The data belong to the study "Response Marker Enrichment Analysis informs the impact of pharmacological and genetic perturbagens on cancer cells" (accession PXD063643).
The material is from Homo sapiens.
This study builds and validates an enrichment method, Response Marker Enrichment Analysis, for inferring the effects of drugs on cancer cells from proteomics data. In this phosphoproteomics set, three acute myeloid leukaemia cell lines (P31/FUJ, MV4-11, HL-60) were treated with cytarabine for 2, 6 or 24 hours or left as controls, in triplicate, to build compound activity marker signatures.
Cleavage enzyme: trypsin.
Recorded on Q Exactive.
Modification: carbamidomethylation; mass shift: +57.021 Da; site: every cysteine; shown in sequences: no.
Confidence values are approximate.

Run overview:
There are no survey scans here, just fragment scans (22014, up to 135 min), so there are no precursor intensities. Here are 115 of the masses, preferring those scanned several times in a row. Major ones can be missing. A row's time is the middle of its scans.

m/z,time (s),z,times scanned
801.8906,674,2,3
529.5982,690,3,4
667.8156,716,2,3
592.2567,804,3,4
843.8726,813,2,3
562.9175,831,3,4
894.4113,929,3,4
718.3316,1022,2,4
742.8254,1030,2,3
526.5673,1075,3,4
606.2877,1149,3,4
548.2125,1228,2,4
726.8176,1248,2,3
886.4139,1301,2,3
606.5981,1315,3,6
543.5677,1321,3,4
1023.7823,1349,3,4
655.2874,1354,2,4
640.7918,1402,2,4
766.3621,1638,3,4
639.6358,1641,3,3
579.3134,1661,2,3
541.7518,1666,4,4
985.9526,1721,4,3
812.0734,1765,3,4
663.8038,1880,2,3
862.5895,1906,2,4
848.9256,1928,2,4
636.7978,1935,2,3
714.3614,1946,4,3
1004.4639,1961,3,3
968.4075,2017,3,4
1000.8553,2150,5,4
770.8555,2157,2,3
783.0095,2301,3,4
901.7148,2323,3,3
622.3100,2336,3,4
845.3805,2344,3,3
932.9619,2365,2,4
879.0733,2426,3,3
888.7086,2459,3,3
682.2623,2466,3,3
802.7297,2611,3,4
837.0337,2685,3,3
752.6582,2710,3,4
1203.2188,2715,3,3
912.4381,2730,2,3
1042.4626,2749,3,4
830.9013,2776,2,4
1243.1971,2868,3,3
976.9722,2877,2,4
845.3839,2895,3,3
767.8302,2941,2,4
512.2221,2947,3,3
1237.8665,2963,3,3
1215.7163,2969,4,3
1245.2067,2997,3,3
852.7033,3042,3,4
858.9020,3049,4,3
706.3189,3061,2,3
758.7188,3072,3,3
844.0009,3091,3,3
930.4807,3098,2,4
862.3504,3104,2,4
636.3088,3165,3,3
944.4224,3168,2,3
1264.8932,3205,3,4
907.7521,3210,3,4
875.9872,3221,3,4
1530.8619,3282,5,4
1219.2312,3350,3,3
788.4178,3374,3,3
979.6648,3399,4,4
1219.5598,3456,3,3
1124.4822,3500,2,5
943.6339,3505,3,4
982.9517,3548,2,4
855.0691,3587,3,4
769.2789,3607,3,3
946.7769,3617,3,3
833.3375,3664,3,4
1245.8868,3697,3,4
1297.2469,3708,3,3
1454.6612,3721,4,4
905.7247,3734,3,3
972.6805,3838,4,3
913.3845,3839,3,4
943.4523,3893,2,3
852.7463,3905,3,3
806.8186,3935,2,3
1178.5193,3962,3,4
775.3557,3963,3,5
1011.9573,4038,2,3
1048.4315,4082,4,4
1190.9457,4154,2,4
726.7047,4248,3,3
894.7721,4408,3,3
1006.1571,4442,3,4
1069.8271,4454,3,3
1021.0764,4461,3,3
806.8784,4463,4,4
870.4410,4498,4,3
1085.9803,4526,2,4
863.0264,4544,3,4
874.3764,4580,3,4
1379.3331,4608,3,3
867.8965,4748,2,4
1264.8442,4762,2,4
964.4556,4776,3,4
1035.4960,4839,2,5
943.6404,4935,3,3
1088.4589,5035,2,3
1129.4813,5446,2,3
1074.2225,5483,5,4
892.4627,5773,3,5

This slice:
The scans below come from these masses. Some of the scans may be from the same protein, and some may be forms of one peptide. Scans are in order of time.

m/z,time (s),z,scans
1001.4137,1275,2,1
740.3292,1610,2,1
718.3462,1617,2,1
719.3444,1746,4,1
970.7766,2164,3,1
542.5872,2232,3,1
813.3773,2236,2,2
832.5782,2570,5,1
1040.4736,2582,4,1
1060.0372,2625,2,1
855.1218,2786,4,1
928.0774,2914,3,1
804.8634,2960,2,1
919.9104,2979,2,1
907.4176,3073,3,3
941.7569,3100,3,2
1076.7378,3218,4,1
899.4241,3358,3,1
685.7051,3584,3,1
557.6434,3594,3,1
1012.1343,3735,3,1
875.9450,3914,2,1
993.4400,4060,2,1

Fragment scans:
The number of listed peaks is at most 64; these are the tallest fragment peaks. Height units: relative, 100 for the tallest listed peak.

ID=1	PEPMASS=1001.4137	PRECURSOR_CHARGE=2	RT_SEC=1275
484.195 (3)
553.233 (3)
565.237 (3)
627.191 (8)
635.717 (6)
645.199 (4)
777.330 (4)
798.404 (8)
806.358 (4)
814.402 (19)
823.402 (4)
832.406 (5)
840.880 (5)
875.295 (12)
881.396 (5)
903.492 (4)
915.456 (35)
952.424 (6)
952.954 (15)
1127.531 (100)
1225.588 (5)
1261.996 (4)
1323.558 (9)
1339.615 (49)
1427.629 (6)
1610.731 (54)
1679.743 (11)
Identified fragments: 814.402: y8+, 915.456: y9+, 1127.531: y11+, 1339.615: y13+, 1610.731: y16+, 875.295: b8+, 1679.743: y17-H3PO4+, 565.237: b6-H3PO4+, 645.199: b6-H2O+, 952.424: prec-H3PO4++
Top hit: SHS[Phospho]PSSPDPDTPSPVGDSR
Probability correct: 0.75
Lower-ranked matches: S[Phospho]HSPSSPDPDTPSPVGDSR (0.15)

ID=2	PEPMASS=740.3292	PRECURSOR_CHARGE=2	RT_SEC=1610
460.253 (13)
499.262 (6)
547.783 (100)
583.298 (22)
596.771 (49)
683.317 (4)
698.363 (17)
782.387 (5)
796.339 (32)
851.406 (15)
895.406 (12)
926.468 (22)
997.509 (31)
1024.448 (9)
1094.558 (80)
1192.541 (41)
Identified fragments: 796.339: y6+, 895.406: y7+, 1024.448: y8+, 1192.541: y10+, 596.771: y10++, 460.253: y4-H3PO4+, 698.363: y6-H3PO4+, 926.468: y8-H3PO4+, 997.509: y9-H3PO4+, 499.262: y9-H3PO4++, 1094.558: y10-H3PO4+, 547.783: y10-H3PO4++, 583.298: y11-H3PO4++
Top hit: SEAPAEVTHFS[Phospho]PK
Probability correct: 0.90
Lower-ranked matches: SEAPAEVT[Phospho]HFSPK (0.05)

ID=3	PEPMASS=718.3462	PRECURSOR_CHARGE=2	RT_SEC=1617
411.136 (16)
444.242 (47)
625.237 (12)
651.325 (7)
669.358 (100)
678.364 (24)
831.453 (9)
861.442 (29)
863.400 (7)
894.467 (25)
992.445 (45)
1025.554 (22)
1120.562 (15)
Identified fragments: 444.242: y4+, 1025.554: y9+, 411.136: b3+, 863.400: b7+, 992.445: b8+, 894.467: b8-H3PO4+, 1120.562: b10-H3PO4+, 669.358: prec-H3PO4++
Top hit: SRS[Phospho]PLELEPEAK
Probability correct: 0.80
Lower-ranked matches: S[Phospho]RSPLELEPEAK (0.10)

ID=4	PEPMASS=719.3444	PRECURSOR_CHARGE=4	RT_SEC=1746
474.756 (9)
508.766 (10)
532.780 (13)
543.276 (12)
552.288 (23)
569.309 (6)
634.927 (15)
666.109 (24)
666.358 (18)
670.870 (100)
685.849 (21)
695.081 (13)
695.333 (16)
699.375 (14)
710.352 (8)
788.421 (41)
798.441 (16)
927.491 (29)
Identified fragments: 699.375: y7+, 798.441: y8+, 927.491: y9+, 532.780: y10++, 788.421: y15++
Top hit: SVRPIHS[Phospho]STSS[Phospho]PTISIHEVGHTGVTK
Probability correct: 0.10
Lower-ranked matches: SVRPIHSS[Phospho]TSS[Phospho]PTISIHEVGHTGVTK (0.10); S[Phospho]VRPIHSSTSS[Phospho]PTISIHEVGHTGVTK (0.10); SVRPIHSST[Phospho]SS[Phospho]PTISIHEVGHTGVTK (0.05); another sequence or form (0.65)

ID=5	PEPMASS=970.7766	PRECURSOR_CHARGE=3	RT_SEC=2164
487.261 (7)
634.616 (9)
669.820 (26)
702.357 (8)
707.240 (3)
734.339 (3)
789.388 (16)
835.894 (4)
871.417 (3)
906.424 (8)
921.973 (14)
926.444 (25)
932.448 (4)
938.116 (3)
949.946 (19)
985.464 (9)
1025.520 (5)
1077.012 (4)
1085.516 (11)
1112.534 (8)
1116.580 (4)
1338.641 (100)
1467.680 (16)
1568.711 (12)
Identified fragments: 487.261: y4+, 702.357: y7+, 789.388: y8+, 926.444: y9+, 1025.520: y10+, 1112.534: y11+, 1338.641: y13+, 669.820: y13++, 1467.680: y14+, 734.339: y14++, 1568.711: y15+, 906.424: y18++, 949.946: y19++, 985.464: y20++, 1085.516: y22++, 1077.012: y22-NH3++, 938.116: prec-H3PO4+++
Top hit: TQSGS[Phospho]SLSLASAATTEPESVHSGGTPSQR
Probability correct: 0.25
Lower-ranked matches: TQS[Phospho]GSSLSLASAATTEPESVHSGGTPSQR (0.25); TQSGSS[Phospho]LSLASAATTEPESVHSGGTPSQR (0.20); T[Phospho]QSGSSLSLASAATTEPESVHSGGTPSQR (0.15)

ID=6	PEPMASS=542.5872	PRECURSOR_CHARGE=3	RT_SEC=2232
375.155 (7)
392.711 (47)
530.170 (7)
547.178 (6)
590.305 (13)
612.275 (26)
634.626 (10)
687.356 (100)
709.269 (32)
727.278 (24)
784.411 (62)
Identified fragments: 590.305: y5+, 687.356: y6+, 784.411: y7+, 392.711: y7++, 530.170: b5-NH3+, 727.278: b7-H2O+
Top hit: QPS[Phospho]PGPTPPPFPGNR
Probability correct: 0.45
Lower-ranked matches: QPSPGPT[Phospho]PPPFPGNR (0.15); another sequence or form (0.40)

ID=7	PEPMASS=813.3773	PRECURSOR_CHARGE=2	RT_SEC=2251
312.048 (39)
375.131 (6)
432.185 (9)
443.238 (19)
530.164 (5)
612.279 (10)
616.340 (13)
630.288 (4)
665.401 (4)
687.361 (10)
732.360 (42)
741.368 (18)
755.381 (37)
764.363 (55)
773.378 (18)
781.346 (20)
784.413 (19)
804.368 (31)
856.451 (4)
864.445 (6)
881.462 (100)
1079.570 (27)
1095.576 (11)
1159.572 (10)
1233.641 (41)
Identified fragments: 443.238: y4+, 687.361: y6+, 784.413: y7+, 881.462: y8+, 1079.570: y10+, 1233.641: y12+, 864.445: y8-NH3+, 530.164: b5-NH3+, 804.368: prec-H2O++
Top hit: QPS[Phospho]PGPTPPPFPGNR
Probability correct: 0.90

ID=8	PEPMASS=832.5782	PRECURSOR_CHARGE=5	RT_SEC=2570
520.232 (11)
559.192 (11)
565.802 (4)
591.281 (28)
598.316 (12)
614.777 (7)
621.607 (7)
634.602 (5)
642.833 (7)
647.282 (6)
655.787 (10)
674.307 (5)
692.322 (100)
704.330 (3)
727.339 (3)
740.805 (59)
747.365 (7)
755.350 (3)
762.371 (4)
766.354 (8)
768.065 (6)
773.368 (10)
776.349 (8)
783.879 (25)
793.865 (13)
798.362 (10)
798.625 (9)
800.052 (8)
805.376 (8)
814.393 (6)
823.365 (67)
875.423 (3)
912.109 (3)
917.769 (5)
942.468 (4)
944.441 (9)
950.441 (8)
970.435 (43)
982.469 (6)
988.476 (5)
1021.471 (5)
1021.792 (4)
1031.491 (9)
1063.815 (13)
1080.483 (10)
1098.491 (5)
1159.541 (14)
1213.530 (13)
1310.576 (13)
Identified fragments: 520.232: y4+, 591.281: y5+, 692.322: y6+, 823.365: y7+, 970.435: y8+, 1098.491: y9+, 1213.530: y10+, 1310.576: y11+, 655.787: y11++, 598.316: b6+, 942.468: b10+, 773.368: b15++, 950.441: b26+++, 1063.815: b29+++, 674.307: y6-H2O+, 1080.483: y9-H2O+, 647.282: y11-NH3++, 814.393: b16-NH3++
Top hit: KPSGLN[Deamidated]GEASKSQEMVHLVNKES[Phospho]SETPDQFMTADETR
Probability correct: 0.80
Lower-ranked matches: another sequence or form (0.20)

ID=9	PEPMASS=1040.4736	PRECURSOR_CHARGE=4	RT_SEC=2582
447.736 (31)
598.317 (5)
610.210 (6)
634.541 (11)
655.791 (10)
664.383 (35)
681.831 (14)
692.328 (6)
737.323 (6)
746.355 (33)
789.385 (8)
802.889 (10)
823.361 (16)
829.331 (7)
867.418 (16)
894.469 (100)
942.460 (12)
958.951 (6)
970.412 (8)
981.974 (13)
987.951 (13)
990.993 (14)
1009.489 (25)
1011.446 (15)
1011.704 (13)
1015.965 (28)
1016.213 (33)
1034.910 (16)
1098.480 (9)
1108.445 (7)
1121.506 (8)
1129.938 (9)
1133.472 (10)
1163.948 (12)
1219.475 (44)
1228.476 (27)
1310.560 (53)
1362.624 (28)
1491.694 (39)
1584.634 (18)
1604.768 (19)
Identified fragments: 692.328: y6+, 823.361: y7+, 970.412: y8+, 1098.480: y9+, 1310.560: y11+, 655.791: y11++, 987.951: b18++, 1133.472: b11-NH3+, 1015.965: prec-H3PO4++++, 1016.213: prec-H3PO4++++ 13C
Top hit: KPS[Phospho]GLN[Deamidated]GEASKSQEMVHLVNKESSETPDQFMTADETR
Probability correct: 0.25
Lower-ranked matches: KPSGLNGEASKSQEMVHLVNKESSET[Phospho]PDQFMTADETR isolated at M+1 (0.10); another sequence or form (0.65)

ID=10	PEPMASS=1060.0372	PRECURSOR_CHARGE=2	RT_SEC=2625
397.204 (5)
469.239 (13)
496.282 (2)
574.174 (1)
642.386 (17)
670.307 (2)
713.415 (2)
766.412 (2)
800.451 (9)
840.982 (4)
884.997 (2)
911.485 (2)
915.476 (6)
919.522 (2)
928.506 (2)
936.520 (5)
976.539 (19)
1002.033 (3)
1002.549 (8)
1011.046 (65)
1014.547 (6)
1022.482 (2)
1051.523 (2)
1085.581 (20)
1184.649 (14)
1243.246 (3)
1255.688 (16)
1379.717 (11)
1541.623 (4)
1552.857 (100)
Identified fragments: 642.386: y6+, 713.415: y7+, 800.451: y8+, 915.476: y9+, 1014.547: y10+, 1085.581: y11+, 1184.649: y12+, 1255.688: y13+, 1552.857: y16+, 840.982: y17++, 976.539: y20++, 469.239: b5-H3PO4+, 766.412: b8-H3PO4+, 936.520: b10-H3PO4+, 1379.717: b15-H3PO4+, 1011.046: prec-H3PO4++, 1051.523: prec-NH3++
Top hit: S[Phospho]PSSKPSLAVAVDSAPEVAVK
Probability correct: 0.98

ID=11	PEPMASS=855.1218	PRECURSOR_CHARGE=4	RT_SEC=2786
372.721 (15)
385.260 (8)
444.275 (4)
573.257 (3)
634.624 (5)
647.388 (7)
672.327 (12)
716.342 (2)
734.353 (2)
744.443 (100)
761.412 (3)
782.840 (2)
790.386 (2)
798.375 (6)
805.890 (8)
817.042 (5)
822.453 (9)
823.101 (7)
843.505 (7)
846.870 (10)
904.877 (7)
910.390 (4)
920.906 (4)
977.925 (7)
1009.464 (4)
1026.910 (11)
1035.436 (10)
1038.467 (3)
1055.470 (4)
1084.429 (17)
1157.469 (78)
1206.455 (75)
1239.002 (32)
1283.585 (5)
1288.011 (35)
Identified fragments: 385.260: y3+, 647.388: y5+, 744.443: y6+, 372.721: y6++, 843.505: y7+, 573.257: b5+, 672.327: b6+, 782.840: b15++, 904.877: b17++, 1026.910: b19++, 1084.429: b20++, 1206.455: b22++, 1288.011: b23++, 798.375: b16-H3PO4++, 977.925: b19-H3PO4++, 1035.436: b20-H3PO4++, 1157.469: b22-H3PO4++, 1239.002: b23-H3PO4++
Top hit: ARTDEVPAGGSRS[Phospho]EAEDEDDEDYVPYVPLR
Probability correct: 0.50
Lower-ranked matches: ARTDEVPAGGS[Phospho]RSEAEDEDDEDYVPYVPLR (0.40)

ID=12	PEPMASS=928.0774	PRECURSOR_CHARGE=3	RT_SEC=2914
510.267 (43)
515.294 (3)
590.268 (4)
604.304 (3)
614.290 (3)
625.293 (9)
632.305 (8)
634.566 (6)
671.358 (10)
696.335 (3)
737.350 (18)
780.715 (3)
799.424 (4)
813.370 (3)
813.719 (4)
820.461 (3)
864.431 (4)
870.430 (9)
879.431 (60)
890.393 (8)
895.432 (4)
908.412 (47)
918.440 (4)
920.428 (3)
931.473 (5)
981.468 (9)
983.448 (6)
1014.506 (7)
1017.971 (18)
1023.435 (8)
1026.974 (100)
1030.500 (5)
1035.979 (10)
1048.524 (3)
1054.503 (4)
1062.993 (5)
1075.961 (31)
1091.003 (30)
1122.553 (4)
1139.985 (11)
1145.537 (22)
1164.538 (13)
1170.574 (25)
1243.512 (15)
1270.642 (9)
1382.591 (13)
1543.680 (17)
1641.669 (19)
Identified fragments: 510.267: y4+, 625.293: y5+, 908.412: y8+, 1023.435: y9+, 1382.591: y12+, 1075.961: y19++, 1139.985: y21++, 632.305: b7+, 890.393: y8-H2O+, 1026.974: y19-H3PO4++, 1091.003: y21-H3PO4++, 1164.538: y22-H3PO4++, 614.290: b7-H2O+, 604.304: a7+
Top hit: GDLAFGAPGPRPPS[Phospho]PFDDPADDPEHK
Probability correct: 0.90

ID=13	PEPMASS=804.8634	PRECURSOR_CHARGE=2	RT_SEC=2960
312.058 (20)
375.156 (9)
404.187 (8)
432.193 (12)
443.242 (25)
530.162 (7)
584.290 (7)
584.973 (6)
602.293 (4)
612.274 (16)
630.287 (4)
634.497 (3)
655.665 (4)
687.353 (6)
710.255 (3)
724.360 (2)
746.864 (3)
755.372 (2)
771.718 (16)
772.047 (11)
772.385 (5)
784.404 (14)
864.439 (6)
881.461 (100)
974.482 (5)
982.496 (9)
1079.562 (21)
Compared with scan 7, the neutral mass is about 17.03 Da lighter. Shared peaks include that scan's y4+, y6+, y7+, y8+ and y10+.
Identified fragments: 443.242: y4+, 687.353: y6+, 784.404: y7+, 881.461: y8+, 982.496: y9+, 1079.562: y10+, 530.162: b5+, 864.439: y8-NH3+, 432.193: b5-H3PO4+, 630.287: b7-H3PO4+, 710.255: b7-H2O+
Top hit: [Gln->pyro-Glu]-QPS[Phospho]PGPTPPPFPGNR
Probability correct: 0.90

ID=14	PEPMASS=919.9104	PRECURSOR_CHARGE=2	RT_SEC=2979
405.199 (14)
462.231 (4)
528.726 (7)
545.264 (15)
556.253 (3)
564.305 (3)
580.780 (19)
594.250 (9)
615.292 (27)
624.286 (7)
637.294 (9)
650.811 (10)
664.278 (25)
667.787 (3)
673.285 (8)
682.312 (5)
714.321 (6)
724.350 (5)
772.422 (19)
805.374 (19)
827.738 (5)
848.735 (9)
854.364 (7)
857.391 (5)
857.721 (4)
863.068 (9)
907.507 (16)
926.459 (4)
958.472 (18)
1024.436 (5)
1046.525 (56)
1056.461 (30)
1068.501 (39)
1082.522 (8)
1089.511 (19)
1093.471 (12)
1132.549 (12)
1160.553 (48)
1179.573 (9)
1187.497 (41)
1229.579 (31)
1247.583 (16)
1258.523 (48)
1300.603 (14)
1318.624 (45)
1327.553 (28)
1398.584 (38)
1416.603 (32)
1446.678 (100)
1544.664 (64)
Identified fragments: 1056.461: b10+, 528.726: b10++, 1187.497: b11+, 594.250: b11++, 1258.523: b12+, 673.285: b13++, 1416.603: b14+, 1544.664: b15+, 854.364: b16++, 772.422: b8-H3PO4+, 958.472: b10-H3PO4+, 1089.511: b11-H3PO4+, 545.264: b11-H3PO4++, 1160.553: b12-H3PO4+, 580.780: b12-H3PO4++, 1247.583: b13-H3PO4+, 1327.553: b13-H2O+, 624.286: b13-H3PO4++, 664.278: b13-H2O++, 1318.624: b14-H3PO4+, 1398.584: b14-H2O+, 1446.678: b15-H3PO4+, 805.374: b16-H3PO4++
Top hit: YAGALRAS[Phospho]GEMASAQYI
Probability correct: 0.55
Lower-ranked matches: another sequence or form (0.45)

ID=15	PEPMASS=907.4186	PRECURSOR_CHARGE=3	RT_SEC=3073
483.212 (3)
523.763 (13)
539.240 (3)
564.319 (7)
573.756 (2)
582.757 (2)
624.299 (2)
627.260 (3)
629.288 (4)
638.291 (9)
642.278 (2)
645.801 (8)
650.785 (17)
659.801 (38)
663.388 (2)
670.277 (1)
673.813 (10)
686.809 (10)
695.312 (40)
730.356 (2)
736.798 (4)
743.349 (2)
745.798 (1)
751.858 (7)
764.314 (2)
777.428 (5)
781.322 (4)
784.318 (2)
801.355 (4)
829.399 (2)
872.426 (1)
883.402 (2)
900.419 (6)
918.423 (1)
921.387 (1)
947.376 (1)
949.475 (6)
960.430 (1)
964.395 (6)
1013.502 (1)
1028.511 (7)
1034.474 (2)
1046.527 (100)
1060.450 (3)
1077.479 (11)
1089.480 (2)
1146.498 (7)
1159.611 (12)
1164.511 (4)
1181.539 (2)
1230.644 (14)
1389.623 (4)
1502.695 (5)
Identified fragments: none
Top hit: none found

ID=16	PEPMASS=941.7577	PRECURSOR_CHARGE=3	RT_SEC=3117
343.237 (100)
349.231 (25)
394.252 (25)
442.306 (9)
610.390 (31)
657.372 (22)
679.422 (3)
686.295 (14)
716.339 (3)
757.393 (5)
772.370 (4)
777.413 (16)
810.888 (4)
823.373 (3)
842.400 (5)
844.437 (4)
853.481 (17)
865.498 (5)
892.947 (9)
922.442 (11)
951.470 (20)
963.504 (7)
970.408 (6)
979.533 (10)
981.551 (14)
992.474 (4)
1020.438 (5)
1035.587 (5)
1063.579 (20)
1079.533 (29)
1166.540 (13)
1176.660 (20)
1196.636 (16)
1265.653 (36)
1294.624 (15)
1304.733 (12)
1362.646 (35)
Identified fragments: 343.237: y3+, 442.306: y4+, 610.390: y6+, 1362.646: y12+, 394.252: b4+, 951.470: b9+, 1079.533: b10+, 1166.540: b11+, 1294.624: b12+, 679.422: y7-H3PO4+, 865.498: y8-H3PO4+, 979.533: y9-H3PO4+, 716.339: y13-H3PO4++, 657.372: b7-H3PO4+, 853.481: b9-H3PO4+, 981.551: b10-H3PO4+, 1196.636: b12-H3PO4+, 686.295: PPS[Phospho]PVQ internal
Top hit: KPPAPPS[Phospho]PVQSQS[Phospho]PSTNWS[Phospho]PAVPVK
Probability correct: 0.85
Lower-ranked matches: KPPAPPS[Phospho]PVQSQSPS[Phospho]TNWS[Phospho]PAVPVK (0.10)

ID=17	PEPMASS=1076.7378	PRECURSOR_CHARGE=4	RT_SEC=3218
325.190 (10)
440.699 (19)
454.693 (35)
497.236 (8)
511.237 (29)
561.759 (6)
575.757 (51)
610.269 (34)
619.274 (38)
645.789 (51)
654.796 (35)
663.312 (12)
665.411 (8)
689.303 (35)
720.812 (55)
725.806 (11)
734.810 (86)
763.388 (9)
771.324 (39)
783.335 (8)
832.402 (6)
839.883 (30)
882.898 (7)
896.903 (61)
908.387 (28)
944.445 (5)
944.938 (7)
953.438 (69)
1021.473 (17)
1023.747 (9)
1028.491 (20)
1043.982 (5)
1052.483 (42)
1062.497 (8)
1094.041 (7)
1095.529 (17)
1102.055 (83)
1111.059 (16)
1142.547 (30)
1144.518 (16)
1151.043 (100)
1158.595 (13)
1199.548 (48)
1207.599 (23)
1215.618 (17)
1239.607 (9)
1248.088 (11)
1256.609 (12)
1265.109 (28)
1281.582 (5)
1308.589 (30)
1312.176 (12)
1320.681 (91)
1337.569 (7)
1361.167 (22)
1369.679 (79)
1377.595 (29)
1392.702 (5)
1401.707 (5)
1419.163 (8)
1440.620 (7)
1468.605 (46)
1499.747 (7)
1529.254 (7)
Identified fragments: 763.388: y6+, 1337.569: y10+, 771.324: b7+, 908.387: b8+, 454.693: b8++, 1021.473: b9+, 511.237: b9++, 575.757: b10++, 619.274: b11++, 1308.589: b12+, 654.796: b12++, 1468.605: b13+, 734.810: b13++, 783.335: b14++, 839.883: b15++, 896.903: b16++, 953.438: b17++, 665.411: y6-H3PO4+, 832.402: y7-H3PO4+, 1239.607: y10-H3PO4+, 1151.043: y20-H3PO4++, 1207.599: y21-H3PO4++, 1369.679: y24-H3PO4++, 610.269: b11-H2O++, 645.789: b12-H2O++, 725.806: b13-H2O++, 944.445: b17-H2O++, 944.938: b17-NH3++, 1440.620: a13+
Top hit: DREGPTDHLESACPLNLPLQNNHTAADMYLS[Phospho]PVRS[Phospho]PK
Probability correct: 0.75
Lower-ranked matches: DREGPTDHLESACPLNLPLQNNHTAADMY[Phospho]LSPVRS[Phospho]PK (0.10); another sequence or form (0.15)

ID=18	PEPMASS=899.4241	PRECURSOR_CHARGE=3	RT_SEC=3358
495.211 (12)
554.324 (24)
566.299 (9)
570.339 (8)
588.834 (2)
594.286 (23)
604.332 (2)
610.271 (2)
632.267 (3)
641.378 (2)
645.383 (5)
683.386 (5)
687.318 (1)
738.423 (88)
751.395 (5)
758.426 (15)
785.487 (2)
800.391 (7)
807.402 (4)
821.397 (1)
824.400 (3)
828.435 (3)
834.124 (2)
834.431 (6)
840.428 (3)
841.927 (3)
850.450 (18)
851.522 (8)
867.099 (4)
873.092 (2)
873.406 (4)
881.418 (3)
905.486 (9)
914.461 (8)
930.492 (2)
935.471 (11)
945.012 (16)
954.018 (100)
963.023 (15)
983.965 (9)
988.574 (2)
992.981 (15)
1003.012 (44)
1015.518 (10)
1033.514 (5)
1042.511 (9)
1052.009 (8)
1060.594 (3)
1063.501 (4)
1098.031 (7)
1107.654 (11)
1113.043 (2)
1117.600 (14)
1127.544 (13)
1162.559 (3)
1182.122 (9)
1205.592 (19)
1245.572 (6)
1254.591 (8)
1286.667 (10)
Identified fragments: 785.487: y6+, 1107.654: y9+, 554.324: y9++, 807.402: y13++, 1052.009: y18++, 495.211: b4+, 594.286: b5+, 588.834: y10-H3PO4++, 645.383: y11-H3PO4++, 758.426: y13-H3PO4++, 841.927: y14-H3PO4++, 1003.012: y18-H3PO4++
Top hit: HEDLVPPAGS[Phospho]PELS[Phospho]PPQPLFRPR
Probability correct: 0.90

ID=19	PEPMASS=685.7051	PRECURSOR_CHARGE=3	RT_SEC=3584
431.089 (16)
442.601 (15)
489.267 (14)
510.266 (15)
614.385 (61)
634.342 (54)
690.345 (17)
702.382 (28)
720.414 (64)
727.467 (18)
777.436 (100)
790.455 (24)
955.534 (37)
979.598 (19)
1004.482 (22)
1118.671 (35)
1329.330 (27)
Identified fragments: 614.385: y6+, 727.467: y7+, 720.414: b6+, 777.436: b7+
Top hit: RQQPPLGPSSS[Phospho]LLSLPGLK
Probability correct: 0.20
Lower-ranked matches: RQQPPLGPSS[Phospho]SLLSLPGLK (0.20); RQQPPLGPS[Phospho]SSLLSLPGLK (0.15); another sequence or form (0.45)

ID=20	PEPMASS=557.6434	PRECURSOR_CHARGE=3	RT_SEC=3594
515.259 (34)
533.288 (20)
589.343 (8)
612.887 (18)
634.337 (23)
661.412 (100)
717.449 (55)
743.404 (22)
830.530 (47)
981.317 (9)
Identified fragments: 717.449: y6+, 830.530: y7+, 612.887: y11++, 661.412: y12++, 743.404: b8-H3PO4+
Top hit: AT[Phospho]PPPSPLLSELLKK
Probability correct: 0.90

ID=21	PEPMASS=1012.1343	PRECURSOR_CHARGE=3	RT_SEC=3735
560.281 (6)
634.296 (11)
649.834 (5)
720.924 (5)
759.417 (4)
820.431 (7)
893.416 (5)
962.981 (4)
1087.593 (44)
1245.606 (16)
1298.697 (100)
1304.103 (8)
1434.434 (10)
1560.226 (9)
Identified fragments: 560.281: y4+, 820.431: y6+, 1087.593: y9+, 1298.697: y11+
Top hit: CVPAPGAGASGGTS[Phospho]PSATQPNPAVFIFEHK isolated at M+2
Probability correct: 0.30
Lower-ranked matches: CVPAPGAGASGGTSPS[Phospho]ATQPNPAVFIFEHK isolated at M+2 (0.10); CVPAPGAGAS[Phospho]GGTSPSATQPNPAVFIFEHK isolated at M+2 (0.05); CVPAPGAGASGGT[Phospho]SPSATQPNPAVFIFEHK isolated at M+2 (0.05); another sequence or form (0.50)

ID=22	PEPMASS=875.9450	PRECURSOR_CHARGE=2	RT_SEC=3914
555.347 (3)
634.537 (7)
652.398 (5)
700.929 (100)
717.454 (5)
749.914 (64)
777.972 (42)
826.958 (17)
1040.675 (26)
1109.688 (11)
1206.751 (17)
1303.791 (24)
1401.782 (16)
Identified fragments: 717.454: y6+, 1040.675: y9+, 1401.782: y12+, 749.914: y13++, 1109.688: y10-H3PO4+, 555.347: y10-H3PO4++, 1206.751: y11-H3PO4+, 1303.791: y12-H3PO4+, 652.398: y12-H3PO4++, 700.929: y13-H3PO4++, 826.958: prec-H3PO4++
Top hit: AT[Phospho]PPPS[Phospho]PLLSELLKK
Probability correct: 0.90

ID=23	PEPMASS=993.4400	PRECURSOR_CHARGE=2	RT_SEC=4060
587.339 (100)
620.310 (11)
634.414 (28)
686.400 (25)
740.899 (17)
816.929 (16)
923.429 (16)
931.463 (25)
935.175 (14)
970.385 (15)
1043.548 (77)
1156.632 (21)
Identified fragments: 587.339: y5+, 686.400: y6+, 1043.548: y9+, 1156.632: y10+
Top hit: GSMSDS[Phospho]ANILDEVPFPAR
Probability correct: 0.25
Lower-ranked matches: GSMS[Phospho]DSANILDEVPFPAR (0.20); GS[Phospho]MSDSANILDEVPFPAR (0.15); another sequence or form (0.40)

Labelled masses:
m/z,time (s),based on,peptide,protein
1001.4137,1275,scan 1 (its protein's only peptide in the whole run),SHS[Phospho]PSSPDPDTPSPVGDSR (site uncertain),STIM1 (rests on one peptide)
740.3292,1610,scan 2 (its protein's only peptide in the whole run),SEAPAEVTHFS[Phospho]PK (site uncertain),TTC33 (rests on one peptide)
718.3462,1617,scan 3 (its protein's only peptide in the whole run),SRS[Phospho]PLELEPEAK (site uncertain),DDB2 (rests on one peptide)
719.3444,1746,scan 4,SVRPIHS[Phospho]STSS[Phospho]PTISIHEVGHTGVTK (only a guess),"PHKA2, if the peptide is right"
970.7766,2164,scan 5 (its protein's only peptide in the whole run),TQSGS[Phospho]SLSLASAATTEPESVHSGGTPSQR (site uncertain),CAMSAP1 (rests on one peptide)
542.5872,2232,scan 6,QPS[Phospho]PGPTPPPFPGNR (only a guess),"WIPF1, if the peptide is right"
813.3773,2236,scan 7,QPS[Phospho]PGPTPPPFPGNR,WIPF1
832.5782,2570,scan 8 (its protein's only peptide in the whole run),KPSGLN[Deamidated]GEASKSQEMVHLVNKES[Phospho]SETPDQFMTADETR (uncertain),"CD44, if the peptide is right (rests on one peptide)"
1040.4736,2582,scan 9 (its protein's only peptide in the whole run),KPS[Phospho]GLN[Deamidated]GEASKSQEMVHLVNKESSETPDQFMTADETR (only a guess),"CD44, if the peptide is right (rests on one peptide)"
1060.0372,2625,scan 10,S[Phospho]PSSKPSLAVAVDSAPEVAVK,CDC40
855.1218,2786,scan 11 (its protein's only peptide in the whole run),ARTDEVPAGGSRS[Phospho]EAEDEDDEDYVPYVPLR (site uncertain),DDX41 (rests on one peptide)
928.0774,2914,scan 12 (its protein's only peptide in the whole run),GDLAFGAPGPRPPS[Phospho]PFDDPADDPEHK,MED12 (rests on one peptide)
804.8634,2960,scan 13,[Gln->pyro-Glu]-QPS[Phospho]PGPTPPPFPGNR,WIPF1
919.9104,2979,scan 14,YAGALRAS[Phospho]GEMASAQYI (uncertain),"USP14, if the peptide is right"
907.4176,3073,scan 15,not assigned,-
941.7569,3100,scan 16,KPPAPPS[Phospho]PVQSQS[Phospho]PSTNWS[Phospho]PAVPVK (site uncertain),SRRM1
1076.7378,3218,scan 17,DREGPTDHLESACPLNLPLQNNHTAADMYLS[Phospho]PVRS[Phospho]PK (site uncertain),RB1
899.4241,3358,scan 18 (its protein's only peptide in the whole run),HEDLVPPAGS[Phospho]PELS[Phospho]PPQPLFRPR,SETD1B (rests on one peptide)
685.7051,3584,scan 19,RQQPPLGPSSS[Phospho]LLSLPGLK (only a guess),"TBC1D10B, if the peptide is right"
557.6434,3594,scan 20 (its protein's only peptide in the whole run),AT[Phospho]PPPSPLLSELLKK,BRD8 (or a close relative) (rests on one peptide)
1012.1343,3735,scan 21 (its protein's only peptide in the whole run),CVPAPGAGASGGTS[Phospho]PSATQPNPAVFIFEHK isolated at M+2 (only a guess),"TBC1D4, if the peptide is right (rests on one peptide)"
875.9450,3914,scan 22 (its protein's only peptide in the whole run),AT[Phospho]PPPS[Phospho]PLLSELLKK,BRD8 (or a close relative) (rests on one peptide)
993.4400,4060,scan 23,GSMSDS[Phospho]ANILDEVPFPAR (only a guess),"MLC1, if the peptide is right"